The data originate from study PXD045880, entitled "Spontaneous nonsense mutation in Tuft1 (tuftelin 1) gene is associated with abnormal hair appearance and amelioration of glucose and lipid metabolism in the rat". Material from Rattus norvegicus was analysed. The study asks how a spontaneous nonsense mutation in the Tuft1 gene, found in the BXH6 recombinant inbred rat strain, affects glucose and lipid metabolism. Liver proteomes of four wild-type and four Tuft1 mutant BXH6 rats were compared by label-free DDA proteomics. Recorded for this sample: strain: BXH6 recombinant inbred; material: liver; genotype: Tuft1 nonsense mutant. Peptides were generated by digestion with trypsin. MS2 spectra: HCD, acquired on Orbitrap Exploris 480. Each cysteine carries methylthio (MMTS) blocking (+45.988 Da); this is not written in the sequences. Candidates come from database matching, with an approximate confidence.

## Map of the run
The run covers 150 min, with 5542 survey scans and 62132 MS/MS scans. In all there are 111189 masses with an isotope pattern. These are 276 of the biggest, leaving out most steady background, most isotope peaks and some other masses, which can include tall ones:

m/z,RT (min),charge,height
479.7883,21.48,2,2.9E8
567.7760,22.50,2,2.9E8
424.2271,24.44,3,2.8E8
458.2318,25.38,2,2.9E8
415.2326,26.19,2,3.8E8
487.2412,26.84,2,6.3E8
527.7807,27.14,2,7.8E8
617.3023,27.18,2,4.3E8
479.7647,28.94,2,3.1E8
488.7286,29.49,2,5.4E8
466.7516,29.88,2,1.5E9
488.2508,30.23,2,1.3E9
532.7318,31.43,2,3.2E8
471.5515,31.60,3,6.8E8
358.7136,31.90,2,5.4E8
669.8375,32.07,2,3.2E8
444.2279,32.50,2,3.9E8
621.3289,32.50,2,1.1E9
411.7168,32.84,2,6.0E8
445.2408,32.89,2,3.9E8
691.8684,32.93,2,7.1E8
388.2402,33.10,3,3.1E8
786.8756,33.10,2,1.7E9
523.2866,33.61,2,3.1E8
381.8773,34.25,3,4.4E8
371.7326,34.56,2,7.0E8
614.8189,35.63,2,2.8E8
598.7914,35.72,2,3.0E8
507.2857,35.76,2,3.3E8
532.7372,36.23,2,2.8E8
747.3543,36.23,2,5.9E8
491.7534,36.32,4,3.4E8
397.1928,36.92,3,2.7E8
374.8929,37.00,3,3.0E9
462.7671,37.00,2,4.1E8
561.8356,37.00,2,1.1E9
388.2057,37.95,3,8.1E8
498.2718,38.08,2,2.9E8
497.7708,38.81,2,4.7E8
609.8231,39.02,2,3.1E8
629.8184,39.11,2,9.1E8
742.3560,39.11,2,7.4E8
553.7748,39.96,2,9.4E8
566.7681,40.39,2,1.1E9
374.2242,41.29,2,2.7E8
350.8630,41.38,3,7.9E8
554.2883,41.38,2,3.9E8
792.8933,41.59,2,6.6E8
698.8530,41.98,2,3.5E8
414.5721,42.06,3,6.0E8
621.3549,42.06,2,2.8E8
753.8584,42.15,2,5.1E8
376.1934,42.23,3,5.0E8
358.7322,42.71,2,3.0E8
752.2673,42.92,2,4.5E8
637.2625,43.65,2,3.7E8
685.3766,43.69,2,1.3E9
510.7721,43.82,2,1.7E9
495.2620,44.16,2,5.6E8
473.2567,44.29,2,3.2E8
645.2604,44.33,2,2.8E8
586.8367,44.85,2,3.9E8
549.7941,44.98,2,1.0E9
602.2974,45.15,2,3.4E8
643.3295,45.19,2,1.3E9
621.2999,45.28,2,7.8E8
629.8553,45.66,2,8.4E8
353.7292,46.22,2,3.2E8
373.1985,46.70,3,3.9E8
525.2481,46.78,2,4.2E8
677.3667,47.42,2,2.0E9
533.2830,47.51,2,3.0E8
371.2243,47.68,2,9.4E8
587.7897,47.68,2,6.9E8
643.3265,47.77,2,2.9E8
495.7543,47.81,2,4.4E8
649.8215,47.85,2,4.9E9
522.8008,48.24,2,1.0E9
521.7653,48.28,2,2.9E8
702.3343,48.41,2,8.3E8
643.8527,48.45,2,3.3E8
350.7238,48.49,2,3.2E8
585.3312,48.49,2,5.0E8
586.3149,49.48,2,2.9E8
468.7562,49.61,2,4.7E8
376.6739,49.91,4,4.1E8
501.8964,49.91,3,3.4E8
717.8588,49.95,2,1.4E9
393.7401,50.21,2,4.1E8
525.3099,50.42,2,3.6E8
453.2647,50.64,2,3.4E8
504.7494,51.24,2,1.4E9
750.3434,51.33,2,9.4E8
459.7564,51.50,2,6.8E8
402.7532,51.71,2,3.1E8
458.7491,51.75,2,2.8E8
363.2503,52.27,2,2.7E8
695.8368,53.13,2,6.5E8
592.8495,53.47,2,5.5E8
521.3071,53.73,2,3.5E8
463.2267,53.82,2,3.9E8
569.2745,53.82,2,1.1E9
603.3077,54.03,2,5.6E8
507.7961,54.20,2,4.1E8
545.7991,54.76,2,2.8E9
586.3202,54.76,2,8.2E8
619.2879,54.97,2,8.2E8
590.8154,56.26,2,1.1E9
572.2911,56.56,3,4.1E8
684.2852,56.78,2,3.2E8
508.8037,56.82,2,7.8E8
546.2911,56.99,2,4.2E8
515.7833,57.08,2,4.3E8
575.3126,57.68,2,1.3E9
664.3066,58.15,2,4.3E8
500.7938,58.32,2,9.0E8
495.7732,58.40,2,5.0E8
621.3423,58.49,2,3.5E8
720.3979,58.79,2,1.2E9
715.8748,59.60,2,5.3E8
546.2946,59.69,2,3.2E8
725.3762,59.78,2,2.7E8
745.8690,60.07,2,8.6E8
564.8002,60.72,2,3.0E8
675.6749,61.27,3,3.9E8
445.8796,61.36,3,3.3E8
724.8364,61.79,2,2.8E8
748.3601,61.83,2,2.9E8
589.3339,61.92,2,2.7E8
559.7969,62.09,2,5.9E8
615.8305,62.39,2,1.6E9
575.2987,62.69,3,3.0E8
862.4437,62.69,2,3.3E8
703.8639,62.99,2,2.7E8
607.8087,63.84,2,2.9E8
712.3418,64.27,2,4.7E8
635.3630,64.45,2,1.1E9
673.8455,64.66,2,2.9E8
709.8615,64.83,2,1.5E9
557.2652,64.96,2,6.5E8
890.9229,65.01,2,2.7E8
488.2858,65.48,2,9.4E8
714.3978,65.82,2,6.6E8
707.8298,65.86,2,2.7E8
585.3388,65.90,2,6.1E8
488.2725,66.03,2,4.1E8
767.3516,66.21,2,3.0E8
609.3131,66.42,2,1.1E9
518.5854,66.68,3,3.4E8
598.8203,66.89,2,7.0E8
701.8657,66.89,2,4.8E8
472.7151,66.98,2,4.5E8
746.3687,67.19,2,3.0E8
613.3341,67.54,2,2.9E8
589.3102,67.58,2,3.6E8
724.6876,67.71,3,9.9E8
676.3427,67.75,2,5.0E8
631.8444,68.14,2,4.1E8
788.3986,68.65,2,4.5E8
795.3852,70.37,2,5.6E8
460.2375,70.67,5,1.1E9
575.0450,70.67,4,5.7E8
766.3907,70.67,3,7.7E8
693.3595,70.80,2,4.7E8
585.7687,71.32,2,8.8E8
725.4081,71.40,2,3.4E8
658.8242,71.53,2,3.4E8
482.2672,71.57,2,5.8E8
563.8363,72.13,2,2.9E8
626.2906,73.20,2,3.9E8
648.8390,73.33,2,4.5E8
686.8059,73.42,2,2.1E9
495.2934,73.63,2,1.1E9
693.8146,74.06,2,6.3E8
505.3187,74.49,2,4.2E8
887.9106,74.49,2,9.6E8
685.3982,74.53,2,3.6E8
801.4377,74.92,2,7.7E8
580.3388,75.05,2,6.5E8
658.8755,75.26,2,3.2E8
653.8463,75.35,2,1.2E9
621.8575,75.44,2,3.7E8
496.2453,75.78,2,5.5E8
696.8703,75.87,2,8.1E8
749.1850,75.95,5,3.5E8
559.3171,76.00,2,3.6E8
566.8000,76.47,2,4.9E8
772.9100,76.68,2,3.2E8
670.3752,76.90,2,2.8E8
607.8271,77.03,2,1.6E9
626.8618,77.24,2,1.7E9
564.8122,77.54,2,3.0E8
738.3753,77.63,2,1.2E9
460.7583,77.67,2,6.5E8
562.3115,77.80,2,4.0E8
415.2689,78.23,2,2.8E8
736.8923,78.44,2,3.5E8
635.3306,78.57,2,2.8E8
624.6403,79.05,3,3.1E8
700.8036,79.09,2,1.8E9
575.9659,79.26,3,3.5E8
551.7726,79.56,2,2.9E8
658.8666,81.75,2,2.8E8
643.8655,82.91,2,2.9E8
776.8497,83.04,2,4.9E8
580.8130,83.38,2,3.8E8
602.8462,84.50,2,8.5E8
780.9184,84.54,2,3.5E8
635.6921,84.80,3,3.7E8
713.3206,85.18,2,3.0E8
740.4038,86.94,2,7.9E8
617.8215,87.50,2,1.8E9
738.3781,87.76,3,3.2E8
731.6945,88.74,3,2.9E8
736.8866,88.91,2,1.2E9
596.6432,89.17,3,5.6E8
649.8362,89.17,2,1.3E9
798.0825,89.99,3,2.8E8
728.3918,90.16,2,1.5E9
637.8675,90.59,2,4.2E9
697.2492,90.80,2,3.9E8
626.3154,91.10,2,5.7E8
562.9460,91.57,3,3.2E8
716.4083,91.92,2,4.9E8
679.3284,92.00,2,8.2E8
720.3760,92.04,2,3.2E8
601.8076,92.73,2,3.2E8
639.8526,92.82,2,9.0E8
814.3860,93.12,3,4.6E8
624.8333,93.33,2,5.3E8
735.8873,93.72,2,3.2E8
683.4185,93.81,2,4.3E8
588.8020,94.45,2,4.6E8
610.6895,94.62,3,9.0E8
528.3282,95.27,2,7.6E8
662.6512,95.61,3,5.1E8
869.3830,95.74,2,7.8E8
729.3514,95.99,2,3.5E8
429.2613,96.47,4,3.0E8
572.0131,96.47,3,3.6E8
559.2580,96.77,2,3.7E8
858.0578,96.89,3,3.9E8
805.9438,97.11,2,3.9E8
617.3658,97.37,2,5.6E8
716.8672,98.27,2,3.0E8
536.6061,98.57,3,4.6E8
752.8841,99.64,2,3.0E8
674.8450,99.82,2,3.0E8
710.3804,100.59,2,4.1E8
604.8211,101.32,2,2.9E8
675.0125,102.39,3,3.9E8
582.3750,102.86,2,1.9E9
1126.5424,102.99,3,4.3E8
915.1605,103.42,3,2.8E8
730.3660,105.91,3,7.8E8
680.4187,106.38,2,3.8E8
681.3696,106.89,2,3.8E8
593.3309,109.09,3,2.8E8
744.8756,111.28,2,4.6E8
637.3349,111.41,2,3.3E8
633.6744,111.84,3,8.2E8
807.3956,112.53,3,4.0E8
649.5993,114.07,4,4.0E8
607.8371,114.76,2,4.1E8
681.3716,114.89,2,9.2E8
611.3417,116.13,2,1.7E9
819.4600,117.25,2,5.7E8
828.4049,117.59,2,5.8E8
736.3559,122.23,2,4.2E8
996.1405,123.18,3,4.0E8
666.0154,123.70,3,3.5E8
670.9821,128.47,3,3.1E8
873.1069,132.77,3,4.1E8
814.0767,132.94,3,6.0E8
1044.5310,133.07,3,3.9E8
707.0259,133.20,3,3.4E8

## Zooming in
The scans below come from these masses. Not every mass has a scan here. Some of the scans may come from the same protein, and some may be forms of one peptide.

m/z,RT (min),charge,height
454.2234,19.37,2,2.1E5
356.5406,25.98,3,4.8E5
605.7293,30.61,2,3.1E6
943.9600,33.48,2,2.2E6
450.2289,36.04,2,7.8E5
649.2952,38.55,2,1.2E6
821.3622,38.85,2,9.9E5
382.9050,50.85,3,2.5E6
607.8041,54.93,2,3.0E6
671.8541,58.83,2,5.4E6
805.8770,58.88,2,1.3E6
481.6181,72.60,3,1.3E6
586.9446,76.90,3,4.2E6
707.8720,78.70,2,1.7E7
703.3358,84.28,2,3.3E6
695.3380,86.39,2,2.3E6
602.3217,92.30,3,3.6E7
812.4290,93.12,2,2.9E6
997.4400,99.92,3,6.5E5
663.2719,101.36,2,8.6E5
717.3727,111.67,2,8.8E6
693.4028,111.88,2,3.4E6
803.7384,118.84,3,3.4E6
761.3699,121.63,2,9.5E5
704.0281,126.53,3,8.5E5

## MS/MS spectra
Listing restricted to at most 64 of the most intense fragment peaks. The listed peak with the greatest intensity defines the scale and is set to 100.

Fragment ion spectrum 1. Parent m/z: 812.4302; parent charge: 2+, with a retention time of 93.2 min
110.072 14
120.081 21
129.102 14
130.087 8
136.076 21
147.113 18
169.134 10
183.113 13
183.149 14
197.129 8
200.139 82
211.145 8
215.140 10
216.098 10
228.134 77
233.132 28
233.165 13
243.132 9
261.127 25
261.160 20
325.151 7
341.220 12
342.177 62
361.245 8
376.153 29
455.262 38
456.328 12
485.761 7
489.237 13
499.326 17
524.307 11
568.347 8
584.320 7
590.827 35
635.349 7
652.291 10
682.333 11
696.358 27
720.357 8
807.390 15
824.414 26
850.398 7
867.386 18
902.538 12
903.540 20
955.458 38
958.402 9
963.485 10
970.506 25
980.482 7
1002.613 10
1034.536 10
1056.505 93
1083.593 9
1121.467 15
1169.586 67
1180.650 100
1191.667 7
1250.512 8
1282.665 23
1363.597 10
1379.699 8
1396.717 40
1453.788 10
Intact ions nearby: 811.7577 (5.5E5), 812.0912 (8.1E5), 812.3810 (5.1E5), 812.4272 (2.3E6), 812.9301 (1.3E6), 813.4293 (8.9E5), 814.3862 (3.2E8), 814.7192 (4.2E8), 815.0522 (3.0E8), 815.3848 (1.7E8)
Leading candidate: NINLLTMQGDYTLK
Chance of being right: 99%
Peak annotations:
mz,ion
147.113,y1
361.245,y3
524.307,y4
696.358,y6
824.414,y7
955.458,y8
1056.505,y9
1169.586,y10
1282.665,y11
1396.717,y12
228.134,b2
342.177,b3
455.262,b4
568.347,b5
129.102,y1-H2O
130.087,y1-NH3
807.390,y7-NH3
1379.699,y12-NH3
325.151,b3-NH3
200.139,a2
197.129,int. LT-H2O
215.140,int. LT
341.220,int. INL
136.076,imm(Y)
Likely interfering peptide: M[Oxidation]LDLYSQISSVPIGYNHPALAK/3 at m/z 811.76, with b2 261.127, b3 376.153, b4 489.237, y5 499.326, b7 867.386, y9 970.506, b8 980.482, y10 1083.593, y11 1180.650, y14 1453.788

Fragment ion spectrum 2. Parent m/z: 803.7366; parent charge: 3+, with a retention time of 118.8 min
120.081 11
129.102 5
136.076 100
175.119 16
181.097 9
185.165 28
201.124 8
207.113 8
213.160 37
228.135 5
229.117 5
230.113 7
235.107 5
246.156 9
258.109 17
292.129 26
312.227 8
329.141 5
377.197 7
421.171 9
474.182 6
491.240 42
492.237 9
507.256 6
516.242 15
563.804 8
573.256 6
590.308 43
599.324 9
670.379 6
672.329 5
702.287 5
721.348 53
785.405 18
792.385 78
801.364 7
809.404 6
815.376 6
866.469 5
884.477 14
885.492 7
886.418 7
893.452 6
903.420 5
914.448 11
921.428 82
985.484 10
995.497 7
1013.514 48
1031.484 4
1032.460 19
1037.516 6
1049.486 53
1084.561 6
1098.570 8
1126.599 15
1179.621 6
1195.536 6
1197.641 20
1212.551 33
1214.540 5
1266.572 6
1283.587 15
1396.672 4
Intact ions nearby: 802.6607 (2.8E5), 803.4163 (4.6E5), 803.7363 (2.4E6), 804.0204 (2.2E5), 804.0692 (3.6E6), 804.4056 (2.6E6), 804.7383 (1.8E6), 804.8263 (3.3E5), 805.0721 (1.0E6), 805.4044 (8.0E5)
Leading candidate: LVVTQEDVELAYQEAMVNMAR
Chance of being right: 99%
Peak annotations:
mz,ion
175.119,y1
246.156,y2
377.197,y3
491.240,y4
590.308,y5
721.348,y6
792.385,y7
921.428,y8
1049.486,y9
1212.551,y10
1283.587,y11
1396.672,y12
213.160,b2
312.227,b3
670.379,b6
785.405,b7
884.477,b8
1013.514,b9
1126.599,b10
1197.641,b11
903.420,y8-H2O
1031.484,y9-H2O
1032.460,y9-NH3
516.242,y9-H2O++
1266.572,y11-NH3
866.469,b8-H2O
995.497,b9-H2O
1179.621,b11-H2O
185.165,a2
201.124,int. VT
207.113,int. AY-CO
229.117,int. VE
230.113,int. TQ
235.107,int. AY
258.109,int. QE
292.129,int. YQ
421.171,int. YQE
474.182,int. TQED
136.076,imm(Y)

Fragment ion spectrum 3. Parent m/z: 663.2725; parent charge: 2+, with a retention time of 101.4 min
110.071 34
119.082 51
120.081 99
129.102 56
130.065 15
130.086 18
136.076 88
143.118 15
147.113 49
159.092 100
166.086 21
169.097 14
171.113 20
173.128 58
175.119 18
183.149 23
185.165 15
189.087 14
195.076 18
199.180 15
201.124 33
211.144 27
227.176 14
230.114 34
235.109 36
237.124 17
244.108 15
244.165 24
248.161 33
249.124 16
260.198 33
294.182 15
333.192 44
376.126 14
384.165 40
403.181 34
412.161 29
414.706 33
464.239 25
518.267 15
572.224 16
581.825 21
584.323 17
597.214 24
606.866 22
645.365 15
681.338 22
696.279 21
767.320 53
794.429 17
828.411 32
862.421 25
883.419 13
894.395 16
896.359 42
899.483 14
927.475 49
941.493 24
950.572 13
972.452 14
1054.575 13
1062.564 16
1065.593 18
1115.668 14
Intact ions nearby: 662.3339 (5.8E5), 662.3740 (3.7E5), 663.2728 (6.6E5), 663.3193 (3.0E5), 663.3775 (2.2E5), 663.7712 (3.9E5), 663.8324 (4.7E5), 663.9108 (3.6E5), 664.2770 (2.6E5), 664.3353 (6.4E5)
Leading candidate: EGGWEAVCDWK
Chance of being right: 99%
Peak annotations:
mz,ion
147.113,y1
333.192,y2
597.214,y4
696.279,y5
767.320,y6
384.165,y6++
896.359,y7
129.102,y1-H2O
130.086,y1-NH3
412.161,b4-H2O
159.092,imm(W)

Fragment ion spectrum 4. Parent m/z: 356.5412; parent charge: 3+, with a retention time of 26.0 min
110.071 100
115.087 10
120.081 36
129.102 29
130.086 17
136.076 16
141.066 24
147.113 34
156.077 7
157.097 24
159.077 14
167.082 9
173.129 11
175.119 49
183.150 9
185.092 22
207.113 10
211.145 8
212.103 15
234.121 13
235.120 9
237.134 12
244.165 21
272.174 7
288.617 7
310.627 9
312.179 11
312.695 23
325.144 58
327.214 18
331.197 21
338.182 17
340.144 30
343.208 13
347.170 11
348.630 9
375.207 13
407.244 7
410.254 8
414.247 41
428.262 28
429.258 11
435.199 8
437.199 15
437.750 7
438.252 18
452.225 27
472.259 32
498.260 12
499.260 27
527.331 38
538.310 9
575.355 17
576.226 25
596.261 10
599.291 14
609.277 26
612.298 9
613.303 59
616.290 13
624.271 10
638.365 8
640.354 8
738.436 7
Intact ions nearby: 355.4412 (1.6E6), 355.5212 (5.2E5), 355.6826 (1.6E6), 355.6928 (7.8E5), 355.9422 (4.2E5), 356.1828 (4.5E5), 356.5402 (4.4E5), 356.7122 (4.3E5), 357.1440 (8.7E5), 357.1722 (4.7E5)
Leading candidate: RAVTPAPPMK
Chance of being right: 90%
Peak annotations:
mz,ion
147.113,y1
375.207,y3
472.259,y4
640.354,y6
327.214,b3
428.262,b4
129.102,y1-H2O
130.086,y1-NH3
410.254,b4-H2O

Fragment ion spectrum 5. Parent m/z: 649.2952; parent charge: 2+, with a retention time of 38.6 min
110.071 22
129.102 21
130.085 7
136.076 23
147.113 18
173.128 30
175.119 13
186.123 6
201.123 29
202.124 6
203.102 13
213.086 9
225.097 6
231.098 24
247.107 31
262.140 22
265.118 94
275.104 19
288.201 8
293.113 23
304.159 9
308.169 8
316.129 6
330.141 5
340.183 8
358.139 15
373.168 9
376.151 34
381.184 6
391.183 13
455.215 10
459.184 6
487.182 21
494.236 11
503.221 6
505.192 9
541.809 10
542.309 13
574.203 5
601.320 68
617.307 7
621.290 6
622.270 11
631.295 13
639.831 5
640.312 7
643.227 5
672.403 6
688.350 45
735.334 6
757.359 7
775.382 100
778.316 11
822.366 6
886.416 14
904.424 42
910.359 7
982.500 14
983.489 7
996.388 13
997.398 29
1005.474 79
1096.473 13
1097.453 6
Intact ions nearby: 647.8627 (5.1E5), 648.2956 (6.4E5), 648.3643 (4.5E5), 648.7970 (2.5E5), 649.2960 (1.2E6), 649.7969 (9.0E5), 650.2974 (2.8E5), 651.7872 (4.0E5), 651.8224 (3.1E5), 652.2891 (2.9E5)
Leading candidate: EYTESSPLEDK
Chance of being right: 99%
Peak annotations:
mz,ion
147.113,y1
262.140,y2
391.183,y3
601.320,y5
688.350,y6
775.382,y7
904.424,y8
1005.474,y9
293.113,b2
129.102,y1-H2O
130.085,y1-NH3
373.168,y3-H2O
886.416,y8-H2O
494.236,y9-H2O++
275.104,b2-H2O
376.151,b3-H2O
505.192,b4-H2O
265.118,a2
203.102,int. TE-CO
213.086,int. TE-H2O
231.098,int. TE
455.215,int. PLED
136.076,imm(Y)

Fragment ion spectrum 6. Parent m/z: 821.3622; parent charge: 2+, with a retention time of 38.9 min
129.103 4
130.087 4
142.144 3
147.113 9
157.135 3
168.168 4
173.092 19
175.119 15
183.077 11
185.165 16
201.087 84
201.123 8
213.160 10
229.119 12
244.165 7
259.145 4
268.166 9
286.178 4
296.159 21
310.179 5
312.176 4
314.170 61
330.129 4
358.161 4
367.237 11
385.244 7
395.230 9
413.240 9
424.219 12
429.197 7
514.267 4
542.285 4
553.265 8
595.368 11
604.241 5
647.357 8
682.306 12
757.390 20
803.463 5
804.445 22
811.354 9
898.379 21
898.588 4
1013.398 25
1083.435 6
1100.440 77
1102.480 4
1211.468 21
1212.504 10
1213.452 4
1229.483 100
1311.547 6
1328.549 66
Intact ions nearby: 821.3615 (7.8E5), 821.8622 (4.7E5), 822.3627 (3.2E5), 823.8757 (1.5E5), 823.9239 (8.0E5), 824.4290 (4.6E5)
Leading candidate: EAIVESDSEEENYK
Chance of being right: 99%
Peak annotations:
mz,ion
147.113,y1
310.179,y2
424.219,y3
553.265,y4
682.306,y5
811.354,y6
898.379,y7
1013.398,y8
1100.440,y9
1229.483,y10
1328.549,y11
201.087,b2
314.170,b3
413.240,b4
542.285,b5
129.103,y1-H2O
130.087,y1-NH3
1211.468,y10-H2O
183.077,b2-H2O
296.159,b3-H2O
395.230,b4-H2O
173.092,a2
286.178,a3
385.244,a4
185.165,int. IV-CO
201.123,int. VE-CO
213.160,int. IV
229.119,int. VE

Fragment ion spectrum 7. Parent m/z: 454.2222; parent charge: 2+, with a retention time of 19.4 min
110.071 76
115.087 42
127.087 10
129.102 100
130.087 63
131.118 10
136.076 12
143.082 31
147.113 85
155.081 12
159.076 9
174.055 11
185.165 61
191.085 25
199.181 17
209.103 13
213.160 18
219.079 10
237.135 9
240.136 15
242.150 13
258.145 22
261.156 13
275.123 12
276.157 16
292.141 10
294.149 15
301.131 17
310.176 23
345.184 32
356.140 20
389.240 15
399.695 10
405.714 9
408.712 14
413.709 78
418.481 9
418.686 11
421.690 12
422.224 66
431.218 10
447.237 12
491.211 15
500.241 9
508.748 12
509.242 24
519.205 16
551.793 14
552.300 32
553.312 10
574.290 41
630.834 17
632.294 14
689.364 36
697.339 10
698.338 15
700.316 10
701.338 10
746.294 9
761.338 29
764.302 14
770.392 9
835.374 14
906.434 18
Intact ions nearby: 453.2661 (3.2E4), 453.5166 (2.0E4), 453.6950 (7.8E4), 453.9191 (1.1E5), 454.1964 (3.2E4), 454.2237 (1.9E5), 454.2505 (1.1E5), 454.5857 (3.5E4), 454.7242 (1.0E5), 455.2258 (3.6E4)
Leading candidate: M[Oxidation]AHYLEK
Chance of being right: 99%
Peak annotations:
mz,ion
147.113,y1
276.157,y2
389.240,y3
552.300,y4
689.364,y5
345.184,y5++
219.079,b2
356.140,b3
519.205,b4
632.294,b5
761.338,b6
129.102,y1-H2O
130.087,y1-NH3
258.145,y2-H2O
155.081,b2-CH4SO
292.141,b3-CH4SO
191.085,a2
491.211,a4
422.224,p-CH4SO++
110.071,imm(H)
136.076,imm(Y)

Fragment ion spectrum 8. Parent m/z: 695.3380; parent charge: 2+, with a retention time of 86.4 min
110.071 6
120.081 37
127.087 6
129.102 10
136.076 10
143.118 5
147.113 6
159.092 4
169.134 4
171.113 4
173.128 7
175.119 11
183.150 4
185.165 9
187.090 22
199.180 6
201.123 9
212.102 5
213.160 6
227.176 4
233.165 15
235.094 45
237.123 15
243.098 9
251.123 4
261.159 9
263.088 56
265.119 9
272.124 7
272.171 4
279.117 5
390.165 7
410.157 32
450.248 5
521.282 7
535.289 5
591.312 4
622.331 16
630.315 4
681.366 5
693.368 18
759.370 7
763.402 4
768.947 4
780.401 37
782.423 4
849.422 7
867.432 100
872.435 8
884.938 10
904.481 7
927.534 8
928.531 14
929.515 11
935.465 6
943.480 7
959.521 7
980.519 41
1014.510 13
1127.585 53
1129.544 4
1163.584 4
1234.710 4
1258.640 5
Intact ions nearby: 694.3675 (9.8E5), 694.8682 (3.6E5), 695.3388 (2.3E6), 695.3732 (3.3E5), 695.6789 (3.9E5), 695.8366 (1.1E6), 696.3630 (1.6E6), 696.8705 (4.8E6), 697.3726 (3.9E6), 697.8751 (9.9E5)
Leading candidate: MMFLSSATAFQR
Chance of being right: 99%
Peak annotations:
mz,ion
175.119,y1
450.248,y3
521.282,y4
622.331,y5
693.368,y6
780.401,y7
867.432,y8
980.519,y9
1127.585,y10
263.088,b2
410.157,b3
849.422,y8-H2O
235.094,a2
173.128,int. LS-CO
201.123,int. LS
233.165,int. FL-CO
251.123,int. MF-CO
261.159,int. FL
279.117,int. MF
120.081,imm(F)

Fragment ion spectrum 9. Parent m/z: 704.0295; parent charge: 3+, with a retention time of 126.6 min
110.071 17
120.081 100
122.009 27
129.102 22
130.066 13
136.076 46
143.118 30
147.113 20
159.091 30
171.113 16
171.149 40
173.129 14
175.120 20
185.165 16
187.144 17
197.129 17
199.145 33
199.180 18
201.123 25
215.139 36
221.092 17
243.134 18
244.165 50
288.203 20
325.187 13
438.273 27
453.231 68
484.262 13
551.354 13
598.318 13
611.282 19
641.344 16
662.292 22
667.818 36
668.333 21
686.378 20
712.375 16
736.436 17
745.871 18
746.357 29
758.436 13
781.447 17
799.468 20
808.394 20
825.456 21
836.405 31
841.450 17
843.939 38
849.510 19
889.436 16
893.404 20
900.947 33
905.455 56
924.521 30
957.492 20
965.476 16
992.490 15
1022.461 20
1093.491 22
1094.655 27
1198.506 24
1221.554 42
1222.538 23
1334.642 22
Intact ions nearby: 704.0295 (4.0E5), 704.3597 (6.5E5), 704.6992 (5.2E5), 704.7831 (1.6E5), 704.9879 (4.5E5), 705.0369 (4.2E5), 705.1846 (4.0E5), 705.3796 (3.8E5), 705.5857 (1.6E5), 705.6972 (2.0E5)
Leading candidate: LTFPGGLLIGCSPGFM[Oxidation]NVPK
Chance of being right: 90%
Peak annotations:
mz,ion
147.113,y1
244.165,y2
808.394,y7
905.455,y8
453.231,y8++
992.490,y9
1198.506,y11
215.139,b2
799.468,b8
129.102,y1-H2O
197.129,b2-H2O
187.144,a2
325.187,int. PGGL
438.273,int. PGGLL
551.354,int. PGGLLI
662.292,int. PGFM[Oxidation]NV
120.081,imm(F)
Likely interfering peptide: YGITWGVLGAAEFCLHTAR/3 at m/z 704.35, with y1 175.120, b2 221.092, y4 484.262, y9 1093.491, y11 1221.554, y12 1334.642

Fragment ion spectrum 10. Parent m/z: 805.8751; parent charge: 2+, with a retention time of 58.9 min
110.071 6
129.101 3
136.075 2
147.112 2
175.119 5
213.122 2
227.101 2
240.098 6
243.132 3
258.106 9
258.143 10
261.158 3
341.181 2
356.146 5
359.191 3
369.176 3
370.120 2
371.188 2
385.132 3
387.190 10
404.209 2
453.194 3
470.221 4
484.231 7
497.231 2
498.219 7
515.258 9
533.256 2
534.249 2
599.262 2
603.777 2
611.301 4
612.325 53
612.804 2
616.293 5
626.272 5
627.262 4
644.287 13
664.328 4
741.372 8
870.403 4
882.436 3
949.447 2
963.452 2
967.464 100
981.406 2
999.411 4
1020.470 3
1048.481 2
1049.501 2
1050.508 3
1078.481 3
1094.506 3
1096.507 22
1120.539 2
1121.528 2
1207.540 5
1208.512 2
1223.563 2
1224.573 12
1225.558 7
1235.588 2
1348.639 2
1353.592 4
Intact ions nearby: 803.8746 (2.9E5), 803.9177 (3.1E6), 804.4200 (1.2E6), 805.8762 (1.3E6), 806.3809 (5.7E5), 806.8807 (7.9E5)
Leading candidate: SGLEQEPEEPPGWR
Chance of being right: 99%
Peak annotations:
mz,ion
175.119,y1
612.325,y5
741.372,y6
870.403,y7
967.464,y8
484.231,y8++
1096.507,y9
1224.573,y10
1353.592,y11
258.143,b3
387.190,b4
644.287,b6
999.411,b9
949.447,y8-H2O
1207.540,y10-NH3
603.777,y10-H2O++
369.176,b4-H2O
497.231,b5-H2O
498.219,b5-NH3
626.272,b6-H2O
627.262,b6-NH3
981.406,b9-H2O
1078.481,b10-H2O
359.191,a4
616.293,a6
227.101,int. EP
240.098,int. EQ-H2O
243.132,int. LE
258.106,int. EQ
356.146,int. EPE

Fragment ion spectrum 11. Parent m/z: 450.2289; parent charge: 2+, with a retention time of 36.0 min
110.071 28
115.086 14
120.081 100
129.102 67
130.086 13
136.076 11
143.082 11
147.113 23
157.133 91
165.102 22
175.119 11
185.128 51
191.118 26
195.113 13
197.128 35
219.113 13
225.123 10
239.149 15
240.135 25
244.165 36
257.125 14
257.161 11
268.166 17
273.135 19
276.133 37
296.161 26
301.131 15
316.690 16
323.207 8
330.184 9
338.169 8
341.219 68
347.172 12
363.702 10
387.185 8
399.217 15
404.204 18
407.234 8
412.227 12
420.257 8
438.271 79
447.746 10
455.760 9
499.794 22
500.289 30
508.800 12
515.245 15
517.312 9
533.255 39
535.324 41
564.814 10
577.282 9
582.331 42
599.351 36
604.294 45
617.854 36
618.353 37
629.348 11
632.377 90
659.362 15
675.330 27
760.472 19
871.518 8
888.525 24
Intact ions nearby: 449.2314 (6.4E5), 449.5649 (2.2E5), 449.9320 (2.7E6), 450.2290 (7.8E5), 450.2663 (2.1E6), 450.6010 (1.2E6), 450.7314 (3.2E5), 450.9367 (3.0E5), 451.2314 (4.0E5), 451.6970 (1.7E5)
Leading candidate: [Gln->pyro-Glu]-QLAAEQEK
Chance of being right: 95%
Peak annotations:
mz,ion
147.113,y1
533.255,y4
604.294,y5
675.330,y6
338.169,y6++
225.123,b2
296.161,b3
129.102,y1-H2O
130.086,y1-NH3
387.185,y3-NH3
515.245,y4-H2O
197.128,a2
268.166,a3
Likely interfering peptide: LAFQQKPPPPPK/3 at m/z 449.93, with b2 185.128, y2 244.165, y3 341.219, y4 438.271, y5 535.324, y6 632.377, y7 760.472, y8 888.525

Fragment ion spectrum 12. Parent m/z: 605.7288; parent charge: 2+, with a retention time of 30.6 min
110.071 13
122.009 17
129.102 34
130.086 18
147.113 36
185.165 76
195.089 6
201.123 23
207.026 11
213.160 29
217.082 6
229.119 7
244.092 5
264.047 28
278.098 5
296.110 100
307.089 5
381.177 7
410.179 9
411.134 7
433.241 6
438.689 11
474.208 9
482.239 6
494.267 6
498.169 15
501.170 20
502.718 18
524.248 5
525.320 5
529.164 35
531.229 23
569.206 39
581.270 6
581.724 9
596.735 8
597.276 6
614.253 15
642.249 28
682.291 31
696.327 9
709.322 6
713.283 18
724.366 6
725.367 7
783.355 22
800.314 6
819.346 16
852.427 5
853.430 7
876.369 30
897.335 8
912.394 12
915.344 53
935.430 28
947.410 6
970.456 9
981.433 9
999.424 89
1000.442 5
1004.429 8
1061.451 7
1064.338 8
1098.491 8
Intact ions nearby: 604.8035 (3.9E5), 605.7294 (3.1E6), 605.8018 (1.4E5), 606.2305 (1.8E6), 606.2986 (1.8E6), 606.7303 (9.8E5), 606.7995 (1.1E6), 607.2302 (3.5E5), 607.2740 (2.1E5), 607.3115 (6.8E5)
Leading candidate: CGGAGHIASDCK
Chance of being right: 99%
Peak annotations:
mz,ion
147.113,y1
296.110,y2
411.134,y3
498.169,y4
569.206,y5
682.291,y6
819.346,y7
410.179,y7++
876.369,y8
438.689,y8++
947.410,y9
474.208,y9++
1004.429,y10
502.718,y10++
1061.451,y11
531.229,y11++
207.026,b2
264.047,b3
529.164,b6
642.249,b7
713.283,b8
800.314,b9
915.344,b10
1064.338,b11
129.102,y1-H2O
130.086,y1-NH3
278.098,y2-H2O
897.335,b10-H2O
122.009,a1
501.170,a6
614.253,a7
195.089,int. GH
110.071,imm(H)
Likely interfering peptide: LVSESSDIM[Oxidation]SK/2 at m/z 606.30, with b2 213.160, y3 381.177, y4 494.267, y6 696.327, y7 783.355, y8 912.394, y9 999.424, y10 1098.491

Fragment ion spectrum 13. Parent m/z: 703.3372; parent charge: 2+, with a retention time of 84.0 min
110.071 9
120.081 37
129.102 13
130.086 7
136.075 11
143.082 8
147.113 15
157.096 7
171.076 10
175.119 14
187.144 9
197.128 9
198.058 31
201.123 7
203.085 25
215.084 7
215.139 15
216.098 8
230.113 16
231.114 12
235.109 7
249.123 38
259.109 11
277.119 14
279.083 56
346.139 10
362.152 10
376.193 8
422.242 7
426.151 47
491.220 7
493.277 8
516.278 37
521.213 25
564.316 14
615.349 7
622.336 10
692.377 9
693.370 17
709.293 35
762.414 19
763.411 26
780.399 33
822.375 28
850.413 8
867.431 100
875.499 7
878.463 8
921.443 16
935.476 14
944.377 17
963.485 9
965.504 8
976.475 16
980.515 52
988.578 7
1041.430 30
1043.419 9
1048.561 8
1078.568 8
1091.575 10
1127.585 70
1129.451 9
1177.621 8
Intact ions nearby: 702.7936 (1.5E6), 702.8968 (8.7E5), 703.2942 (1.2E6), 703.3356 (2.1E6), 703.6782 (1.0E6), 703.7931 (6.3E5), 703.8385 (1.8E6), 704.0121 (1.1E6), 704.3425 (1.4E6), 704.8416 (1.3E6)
Compared with scan 8, the neutral mass is about 16.00 Da heavier. The peaks in common include scan 8's y1, y5, y6, y7, y8, y9 and y10. Shifted by that mass: scan 8's b2 to 279.083, b3 to 426.151.
Leading candidate: MM[Oxidation]FLSSATAFQR
Chance of being right: 50%
Also possible: M[Oxidation]MFLSSATAFQR 45%
Peak annotations, assuming the first:
mz,ion
175.119,y1
622.336,y5
693.370,y6
780.399,y7
867.431,y8
980.515,y9
1127.585,y10
279.083,b2
426.151,b3
963.485,y9-NH3
215.084,b2-CH4SO
362.152,b3-CH4SO
120.081,imm(F)
Likely interfering peptide: LTVDTIFVPNTGK/2 at m/z 702.89, with y1 147.113, b2 215.139, y5 516.278, y6 615.349, y7 762.414, y8 875.499, y10 1091.575

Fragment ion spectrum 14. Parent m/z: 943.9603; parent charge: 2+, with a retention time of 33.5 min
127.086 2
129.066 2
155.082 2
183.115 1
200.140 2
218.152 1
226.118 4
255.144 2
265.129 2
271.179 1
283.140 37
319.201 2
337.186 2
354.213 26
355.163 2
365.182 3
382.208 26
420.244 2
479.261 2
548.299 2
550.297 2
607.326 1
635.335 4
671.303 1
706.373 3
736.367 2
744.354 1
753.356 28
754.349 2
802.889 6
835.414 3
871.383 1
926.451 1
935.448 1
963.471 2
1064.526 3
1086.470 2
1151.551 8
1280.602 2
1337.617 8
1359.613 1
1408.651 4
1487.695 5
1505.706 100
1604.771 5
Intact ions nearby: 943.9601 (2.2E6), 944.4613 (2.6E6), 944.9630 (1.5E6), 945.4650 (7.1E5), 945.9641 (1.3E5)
Leading candidate: GPQVPAGESTQEASGATTAK
Chance of being right: 99%
Peak annotations:
mz,ion
218.152,y2
319.201,y3
420.244,y4
548.299,y6
635.335,y7
706.373,y8
835.414,y9
963.471,y10
1064.526,y11
1151.551,y12
1280.602,y13
1337.617,y14
1408.651,y15
1505.706,y16
753.356,y16++
1604.771,y17
802.889,y17++
155.082,b2
283.140,b3
382.208,b4
479.261,b5
550.297,b6
607.326,b7
736.367,b8
200.140,y2-H2O
1487.695,y16-H2O
744.354,y16-H2O++
265.129,b3-H2O
365.182,b4-NH3
127.086,a2
255.144,a3
354.213,a4
935.448,p-NH3++
129.066,int. AG
226.118,int. PQ
355.163,int. PAGE

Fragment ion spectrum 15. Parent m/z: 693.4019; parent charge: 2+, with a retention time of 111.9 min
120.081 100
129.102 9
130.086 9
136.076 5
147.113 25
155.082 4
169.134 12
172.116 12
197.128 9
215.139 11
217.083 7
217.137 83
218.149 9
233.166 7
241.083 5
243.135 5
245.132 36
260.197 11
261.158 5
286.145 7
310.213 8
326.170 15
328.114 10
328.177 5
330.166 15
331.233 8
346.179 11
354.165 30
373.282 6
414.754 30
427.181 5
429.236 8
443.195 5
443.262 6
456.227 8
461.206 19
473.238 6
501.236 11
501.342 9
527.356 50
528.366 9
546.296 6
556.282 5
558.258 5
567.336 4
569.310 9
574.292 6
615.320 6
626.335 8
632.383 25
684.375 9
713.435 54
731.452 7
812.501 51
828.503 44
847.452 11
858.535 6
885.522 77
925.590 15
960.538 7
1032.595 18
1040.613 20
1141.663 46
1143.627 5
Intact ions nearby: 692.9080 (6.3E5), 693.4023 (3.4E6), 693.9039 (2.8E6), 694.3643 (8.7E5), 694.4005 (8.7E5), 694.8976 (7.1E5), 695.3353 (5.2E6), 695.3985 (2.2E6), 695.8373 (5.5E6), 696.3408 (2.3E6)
Leading candidate: MLTDIVWPVIAK
Chance of being right: 99%
Peak annotations:
mz,ion
147.113,y1
218.149,y2
331.233,y3
527.356,y5
713.435,y6
812.501,y7
925.590,y8
1040.613,y9
1141.663,y10
245.132,b2
346.179,b3
461.206,b4
574.292,b5
129.102,y1-H2O
130.086,y1-NH3
443.195,b4-H2O
556.282,b5-H2O
217.137,a2
546.296,a5
169.134,int. PV-CO
197.128,int. PV
215.139,int. LT
217.083,int. TD
310.213,int. PVI
330.166,int. LTD
429.236,int. TDIV

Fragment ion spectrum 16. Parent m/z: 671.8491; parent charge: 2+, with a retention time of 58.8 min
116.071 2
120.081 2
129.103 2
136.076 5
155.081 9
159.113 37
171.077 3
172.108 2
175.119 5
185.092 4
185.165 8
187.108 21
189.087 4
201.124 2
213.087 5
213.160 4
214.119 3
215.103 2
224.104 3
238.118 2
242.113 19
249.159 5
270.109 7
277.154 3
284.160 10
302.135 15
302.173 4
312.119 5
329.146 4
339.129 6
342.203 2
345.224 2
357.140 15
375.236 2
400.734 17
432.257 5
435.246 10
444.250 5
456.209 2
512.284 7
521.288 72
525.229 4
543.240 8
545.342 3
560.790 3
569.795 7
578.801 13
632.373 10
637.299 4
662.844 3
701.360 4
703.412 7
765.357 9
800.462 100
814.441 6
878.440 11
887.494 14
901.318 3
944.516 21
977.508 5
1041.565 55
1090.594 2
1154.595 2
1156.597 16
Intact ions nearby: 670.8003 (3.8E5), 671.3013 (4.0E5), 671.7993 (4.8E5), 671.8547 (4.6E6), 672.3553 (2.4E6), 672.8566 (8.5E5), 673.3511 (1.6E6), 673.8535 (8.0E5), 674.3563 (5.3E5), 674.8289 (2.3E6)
Leading candidate: SVDPGSPASLSGLR
Chance of being right: 90%
Peak annotations:
mz,ion
175.119,y1
345.224,y3
432.257,y4
545.342,y5
632.373,y6
703.412,y7
800.462,y8
400.734,y8++
887.494,y9
444.250,y9++
944.516,y10
1041.565,y11
521.288,y11++
1156.597,y12
578.801,y12++
187.108,b2
302.135,b3
456.209,b5
543.240,b6
435.246,y9-H2O++
512.284,y11-H2O++
569.795,y12-H2O++
525.229,b6-H2O
159.113,a2
662.844,p-H2O++
155.081,int. PG
185.092,int. SP
201.124,int. SL
213.087,int. DP
215.103,int. VD
224.104,int. PGS-H2O
242.113,int. PGS
270.109,int. DPG
357.140,int. DPGS

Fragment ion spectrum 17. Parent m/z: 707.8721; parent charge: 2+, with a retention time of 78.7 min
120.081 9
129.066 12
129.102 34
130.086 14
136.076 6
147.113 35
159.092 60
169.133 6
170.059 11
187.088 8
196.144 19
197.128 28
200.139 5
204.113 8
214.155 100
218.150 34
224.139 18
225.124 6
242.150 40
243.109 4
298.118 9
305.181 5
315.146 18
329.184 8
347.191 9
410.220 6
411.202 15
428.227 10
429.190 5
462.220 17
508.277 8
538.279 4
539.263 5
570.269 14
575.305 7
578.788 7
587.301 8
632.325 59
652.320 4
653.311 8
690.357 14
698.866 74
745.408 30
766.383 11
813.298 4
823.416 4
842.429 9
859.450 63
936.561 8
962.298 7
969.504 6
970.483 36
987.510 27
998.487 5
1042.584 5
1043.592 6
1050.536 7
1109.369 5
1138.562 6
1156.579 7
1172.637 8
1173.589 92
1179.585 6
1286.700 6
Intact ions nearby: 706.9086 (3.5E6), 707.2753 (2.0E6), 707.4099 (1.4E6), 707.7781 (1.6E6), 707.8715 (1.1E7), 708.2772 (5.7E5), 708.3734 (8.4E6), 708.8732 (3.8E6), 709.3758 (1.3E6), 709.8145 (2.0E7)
Leading candidate: QIWQNLGLDEAK
Chance of being right: 99%
Peak annotations:
mz,ion
147.113,y1
218.150,y2
347.191,y3
462.220,y4
575.305,y5
632.325,y6
745.408,y7
859.450,y8
987.510,y9
1173.589,y10
587.301,y10++
242.150,b2
428.227,b3
129.102,y1-H2O
130.086,y1-NH3
200.139,y2-H2O
329.184,y3-H2O
842.429,y8-NH3
969.504,y9-H2O
970.483,y9-NH3
578.788,y10-NH3++
224.139,b2-H2O
225.124,b2-NH3
410.220,b3-H2O
411.202,b3-NH3
538.279,b4-H2O
539.263,b4-NH3
652.320,b5-H2O
766.383,b6-NH3
823.416,b7-NH3
1050.536,b9-H2O
1179.585,b10-H2O
214.155,a2
698.866,p-H2O++
243.109,int. QN
315.146,int. WQ
429.190,int. WQN
159.092,imm(W)

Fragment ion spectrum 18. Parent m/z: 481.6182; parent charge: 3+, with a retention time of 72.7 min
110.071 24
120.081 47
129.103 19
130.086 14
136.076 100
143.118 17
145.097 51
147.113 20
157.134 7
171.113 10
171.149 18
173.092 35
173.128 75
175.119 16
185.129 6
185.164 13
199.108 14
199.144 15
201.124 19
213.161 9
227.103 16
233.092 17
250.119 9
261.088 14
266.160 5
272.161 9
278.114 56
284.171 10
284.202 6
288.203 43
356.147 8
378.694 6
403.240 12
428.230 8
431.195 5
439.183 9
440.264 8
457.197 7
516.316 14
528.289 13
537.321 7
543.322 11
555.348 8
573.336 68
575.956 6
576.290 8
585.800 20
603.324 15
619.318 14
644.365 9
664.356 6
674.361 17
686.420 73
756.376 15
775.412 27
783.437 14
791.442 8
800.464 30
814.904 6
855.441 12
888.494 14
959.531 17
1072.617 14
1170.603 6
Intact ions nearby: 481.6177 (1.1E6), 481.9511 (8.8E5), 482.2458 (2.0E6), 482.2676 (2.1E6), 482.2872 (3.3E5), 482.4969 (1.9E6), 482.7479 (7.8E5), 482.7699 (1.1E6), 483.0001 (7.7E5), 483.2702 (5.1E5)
Leading candidate: TAVVLALTAYGVHK
Chance of being right: 99%
Peak annotations:
mz,ion
147.113,y1
284.171,y2
440.264,y4
603.324,y5
674.361,y6
775.412,y7
888.494,y8
959.531,y9
1072.617,y10
173.092,b2
272.161,b3
555.348,b6
129.103,y1-H2O
130.086,y1-NH3
266.160,y2-H2O
145.097,a2
110.071,imm(H)
136.076,imm(Y)
Likely interfering peptide: YNLGLDLR/2 at m/z 482.27, with y1 175.119, b2 278.114, y2 288.203, y4 516.316, y5 573.336, y6 686.420, y7 800.464

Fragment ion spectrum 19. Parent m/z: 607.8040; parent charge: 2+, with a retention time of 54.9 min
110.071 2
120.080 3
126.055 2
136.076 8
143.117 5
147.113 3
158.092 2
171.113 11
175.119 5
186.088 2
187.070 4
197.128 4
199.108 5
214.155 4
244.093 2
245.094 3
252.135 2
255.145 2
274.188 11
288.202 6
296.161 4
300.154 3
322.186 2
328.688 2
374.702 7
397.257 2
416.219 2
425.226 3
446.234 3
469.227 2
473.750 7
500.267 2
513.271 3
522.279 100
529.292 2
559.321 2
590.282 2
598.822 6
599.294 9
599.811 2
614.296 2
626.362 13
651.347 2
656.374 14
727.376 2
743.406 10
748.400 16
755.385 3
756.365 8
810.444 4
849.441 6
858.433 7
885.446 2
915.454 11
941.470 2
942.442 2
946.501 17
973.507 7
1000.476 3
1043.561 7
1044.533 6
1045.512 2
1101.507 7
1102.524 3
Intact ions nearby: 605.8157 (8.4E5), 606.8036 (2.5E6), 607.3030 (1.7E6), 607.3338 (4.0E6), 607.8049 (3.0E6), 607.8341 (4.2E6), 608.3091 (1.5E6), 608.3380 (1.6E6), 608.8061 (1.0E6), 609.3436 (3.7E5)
Leading candidate: LGEGDSPLGDVR
Chance of being right: 99%
Peak annotations:
mz,ion
175.119,y1
274.188,y2
446.234,y4
559.321,y5
656.374,y6
328.688,y6++
743.406,y7
858.433,y8
915.454,y9
1101.507,y11
171.113,b2
300.154,b3
158.092,y1-NH3
143.117,a2
599.294,p-NH3++
244.093,int. GEG
Likely interfering peptide: AVPPTPAYELR/2 at m/z 607.33, with y2 288.202, y5 651.347, y6 748.400, y7 849.441, y8 946.501

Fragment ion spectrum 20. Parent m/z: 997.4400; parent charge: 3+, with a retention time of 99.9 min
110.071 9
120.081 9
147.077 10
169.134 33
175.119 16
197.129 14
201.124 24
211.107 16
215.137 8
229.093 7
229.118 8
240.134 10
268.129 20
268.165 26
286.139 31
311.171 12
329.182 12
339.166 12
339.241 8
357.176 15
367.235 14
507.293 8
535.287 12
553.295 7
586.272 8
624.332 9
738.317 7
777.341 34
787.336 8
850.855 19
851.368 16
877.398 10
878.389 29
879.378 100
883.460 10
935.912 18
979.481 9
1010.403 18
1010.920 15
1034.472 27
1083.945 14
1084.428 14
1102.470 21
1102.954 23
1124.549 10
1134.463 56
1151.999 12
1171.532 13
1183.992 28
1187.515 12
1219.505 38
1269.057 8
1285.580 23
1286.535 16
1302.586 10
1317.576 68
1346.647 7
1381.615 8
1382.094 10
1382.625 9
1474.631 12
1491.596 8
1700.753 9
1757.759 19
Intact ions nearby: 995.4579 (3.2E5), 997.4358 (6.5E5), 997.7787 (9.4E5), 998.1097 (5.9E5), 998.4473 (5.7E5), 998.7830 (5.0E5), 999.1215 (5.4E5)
Leading candidate: EVGAPVAVTM[Oxidation]CIGPEGDMHGVTPGECAVR
Chance of being right: 99%
Peak annotations:
mz,ion
175.119,y1
777.341,y7
878.389,y8
1034.472,y10
1171.532,y11
586.272,y11++
1302.586,y12
1474.631,y14
850.855,y16++
1757.759,y17
879.378,y17++
935.912,y18++
1010.403,y19++
1083.945,y20++
1134.463,y21++
1183.992,y22++
1219.505,y23++
1269.057,y24++
1317.576,y25++
1381.615,y27++
229.118,b2
286.139,b3
357.176,b4
553.295,b6
624.332,b7
1151.999,y22-CH4SO++
1187.515,y23-CH4SO++
1285.580,y25-CH4SO++
211.107,b2-H2O
268.129,b3-H2O
339.166,b4-H2O
535.287,b6-H2O
1102.470,b11-H2O
201.124,a2
329.182,a4
169.134,int. PV-CO
197.129,int. PV
268.165,int. APV
367.235,int. PVAV
110.071,imm(H)

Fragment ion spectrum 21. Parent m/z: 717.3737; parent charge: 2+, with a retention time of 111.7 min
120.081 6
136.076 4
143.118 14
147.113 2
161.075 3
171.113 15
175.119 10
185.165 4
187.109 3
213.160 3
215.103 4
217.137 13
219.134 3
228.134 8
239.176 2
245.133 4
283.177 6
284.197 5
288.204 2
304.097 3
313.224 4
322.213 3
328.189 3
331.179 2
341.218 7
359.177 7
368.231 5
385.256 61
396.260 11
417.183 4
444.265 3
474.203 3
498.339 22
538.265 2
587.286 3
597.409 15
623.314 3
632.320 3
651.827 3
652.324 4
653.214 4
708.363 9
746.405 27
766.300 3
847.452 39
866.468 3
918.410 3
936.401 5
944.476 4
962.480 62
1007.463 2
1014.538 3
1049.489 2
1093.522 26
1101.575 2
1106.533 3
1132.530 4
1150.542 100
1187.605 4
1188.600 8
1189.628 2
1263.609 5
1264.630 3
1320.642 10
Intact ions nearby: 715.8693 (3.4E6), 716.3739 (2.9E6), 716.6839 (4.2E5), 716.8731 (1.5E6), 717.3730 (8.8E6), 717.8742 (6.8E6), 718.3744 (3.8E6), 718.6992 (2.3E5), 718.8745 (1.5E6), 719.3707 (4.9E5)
Leading candidate: LGIGMDTCVIPLR
Chance of being right: 99%
Peak annotations:
mz,ion
175.119,y1
288.204,y2
385.256,y3
498.339,y4
597.409,y5
746.405,y6
847.452,y7
962.480,y8
1093.522,y9
1150.542,y10
632.320,y11++
1320.642,y12
171.113,b2
284.197,b3
341.218,b4
587.286,b6
936.401,b9
1049.489,b10
368.231,y3-NH3
944.476,y8-H2O
1132.530,y10-H2O
623.314,y11-H2O++
651.827,y12-H2O++
143.118,a2
313.224,a4
708.363,p-H2O++
185.165,int. VI-CO
213.160,int. VI
228.134,int. GIG
304.097,int. GMD
359.177,int. GIGM
417.183,int. IGMD
652.324,y12-H2O++ iso1

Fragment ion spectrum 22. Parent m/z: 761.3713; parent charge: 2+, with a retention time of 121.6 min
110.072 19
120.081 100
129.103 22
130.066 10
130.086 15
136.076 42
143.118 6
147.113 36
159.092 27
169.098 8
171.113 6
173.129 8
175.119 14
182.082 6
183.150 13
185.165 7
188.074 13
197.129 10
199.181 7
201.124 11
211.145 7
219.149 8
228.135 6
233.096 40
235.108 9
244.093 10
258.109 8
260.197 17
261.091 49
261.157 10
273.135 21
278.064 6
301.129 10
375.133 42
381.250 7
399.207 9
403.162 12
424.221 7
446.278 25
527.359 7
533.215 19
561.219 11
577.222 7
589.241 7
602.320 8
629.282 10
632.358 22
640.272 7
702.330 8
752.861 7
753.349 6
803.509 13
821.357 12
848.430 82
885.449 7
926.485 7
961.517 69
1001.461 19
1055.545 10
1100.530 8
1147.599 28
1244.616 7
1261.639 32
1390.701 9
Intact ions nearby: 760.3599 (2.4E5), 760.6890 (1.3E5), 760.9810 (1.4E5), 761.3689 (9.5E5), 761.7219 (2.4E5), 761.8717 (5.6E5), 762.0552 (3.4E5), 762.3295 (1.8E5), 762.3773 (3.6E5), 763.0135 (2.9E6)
Leading candidate: MENWLSEWWLK
Chance of being right: 90%
Peak annotations:
mz,ion
147.113,y1
260.197,y2
446.278,y3
632.358,y4
848.430,y6
961.517,y7
1147.599,y8
1261.639,y9
261.091,b2
375.133,b3
561.219,b4
129.103,y1-H2O
130.086,y1-NH3
1244.616,y9-NH3
233.096,a2
533.215,a4
173.129,int. LS-CO
201.124,int. LS
244.093,int. EN
273.135,int. NW-CO
301.129,int. NW
403.162,int. SEW
589.241,int. SEWW
159.092,imm(W)

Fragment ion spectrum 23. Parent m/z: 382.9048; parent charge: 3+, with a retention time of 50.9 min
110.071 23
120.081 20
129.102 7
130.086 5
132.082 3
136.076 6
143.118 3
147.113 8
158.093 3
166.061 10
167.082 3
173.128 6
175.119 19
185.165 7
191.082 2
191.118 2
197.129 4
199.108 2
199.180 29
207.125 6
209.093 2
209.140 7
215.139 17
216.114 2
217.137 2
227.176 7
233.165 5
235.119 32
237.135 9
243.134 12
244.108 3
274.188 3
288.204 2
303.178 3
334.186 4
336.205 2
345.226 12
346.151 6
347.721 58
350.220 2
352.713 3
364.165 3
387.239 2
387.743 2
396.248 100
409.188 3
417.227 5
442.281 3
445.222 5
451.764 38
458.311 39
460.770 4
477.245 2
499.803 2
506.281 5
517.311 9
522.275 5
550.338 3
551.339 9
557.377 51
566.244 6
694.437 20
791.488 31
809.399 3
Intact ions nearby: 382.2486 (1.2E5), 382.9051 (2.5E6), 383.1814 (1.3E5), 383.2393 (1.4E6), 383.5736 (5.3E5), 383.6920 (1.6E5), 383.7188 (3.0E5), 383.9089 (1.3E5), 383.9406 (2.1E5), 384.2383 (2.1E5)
Leading candidate: ILEPHVIAVR
Chance of being right: 99%
Peak annotations:
mz,ion
175.119,y1
274.188,y2
345.226,y3
458.311,y4
557.377,y5
694.437,y6
347.721,y6++
791.488,y7
396.248,y7++
460.770,y8++
517.311,y9++
227.176,b2
158.093,y1-NH3
451.764,y8-H2O++
199.180,a2
207.125,int. PH-CO
209.140,int. HV-CO
215.139,int. LE-CO
235.119,int. PH
237.135,int. HV
243.134,int. LE
334.186,int. PHV
350.220,int. HVI
477.245,int. LEPH
110.071,imm(H)

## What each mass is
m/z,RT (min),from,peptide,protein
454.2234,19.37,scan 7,M[Oxidation]AHYLEK,Crat
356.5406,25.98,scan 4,RAVTPAPPMK,Ndufa7
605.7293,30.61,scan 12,CGGAGHIASDCK,Sf1
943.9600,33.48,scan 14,GPQVPAGESTQEASGATTAK,Abcd1
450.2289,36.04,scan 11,[Gln->pyro-Glu]-QLAAEQEK,Etfdh
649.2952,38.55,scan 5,EYTESSPLEDK,Vps13a
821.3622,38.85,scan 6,EAIVESDSEEENYK,Vps13a
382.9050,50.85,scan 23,ILEPHVIAVR,Vps13a
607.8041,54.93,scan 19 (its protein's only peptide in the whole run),LGEGDSPLGDVR,Avpr1a (rests on one peptide)
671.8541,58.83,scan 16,SVDPGSPASLSGLR,Nherf2
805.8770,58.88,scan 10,SGLEQEPEEPPGWR,Arhgef1
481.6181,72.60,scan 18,TAVVLALTAYGVHK,Abcd1
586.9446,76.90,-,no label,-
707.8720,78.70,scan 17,QIWQNLGLDEAK,Aars1
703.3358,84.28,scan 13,MM[Oxidation]FLSSATAFQR (site uncertain),Mgst1
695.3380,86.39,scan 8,MMFLSSATAFQR,Mgst1
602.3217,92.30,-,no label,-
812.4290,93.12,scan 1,NINLLTMQGDYTLK,Fgl1
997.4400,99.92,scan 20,EVGAPVAVTM[Oxidation]CIGPEGDMHGVTPGECAVR,Bhmt2
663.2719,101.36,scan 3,EGGWEAVCDWK,Abcd1
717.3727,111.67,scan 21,LGIGMDTCVIPLR,Sephs1
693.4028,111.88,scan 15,MLTDIVWPVIAK,Coasy
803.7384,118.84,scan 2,LVVTQEDVELAYQEAMVNMAR,Sephs1
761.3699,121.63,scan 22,MENWLSEWWLK,Crat
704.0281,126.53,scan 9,LTFPGGLLIGCSPGFM[Oxidation]NVPK,Etfdh

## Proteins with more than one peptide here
- Scans 2 and 21: 2 peptides of Selenide, water dikinase 1 (Sephs1, A6JLZ9). These scans cover residues 64-76 and 226-246 of its 392 residues.
- Scans 3, 14 and 18: 3 peptides of ATP-binding cassette sub-family D member 1 (Abcd1, D3ZHR2). These scans cover residues 19-32, 46-65 and 593-603 of its 737 residues.
- Scans 5, 6 and 23: 3 peptides of Vacuolar protein sorting 13 homolog A (Vps13a, A0A8I6A4A2). These scans cover residues 1805-1818, 2576-2586 and 2607-2616 of its 3167 residues.
- Scans 7 and 22: 2 peptides of Carnitine O-acetyltransferase (Crat, Q704S8). These scans cover residues 94-104 and 603-609 of its 626 residues.
- Scans 9 and 11: 2 peptides of Electron transfer flavoprotein-ubiquinone oxidoreductase, mitochondrial (Etfdh, Q6UPE1). These scans cover residues 88-95 and 376-395 of its 616 residues.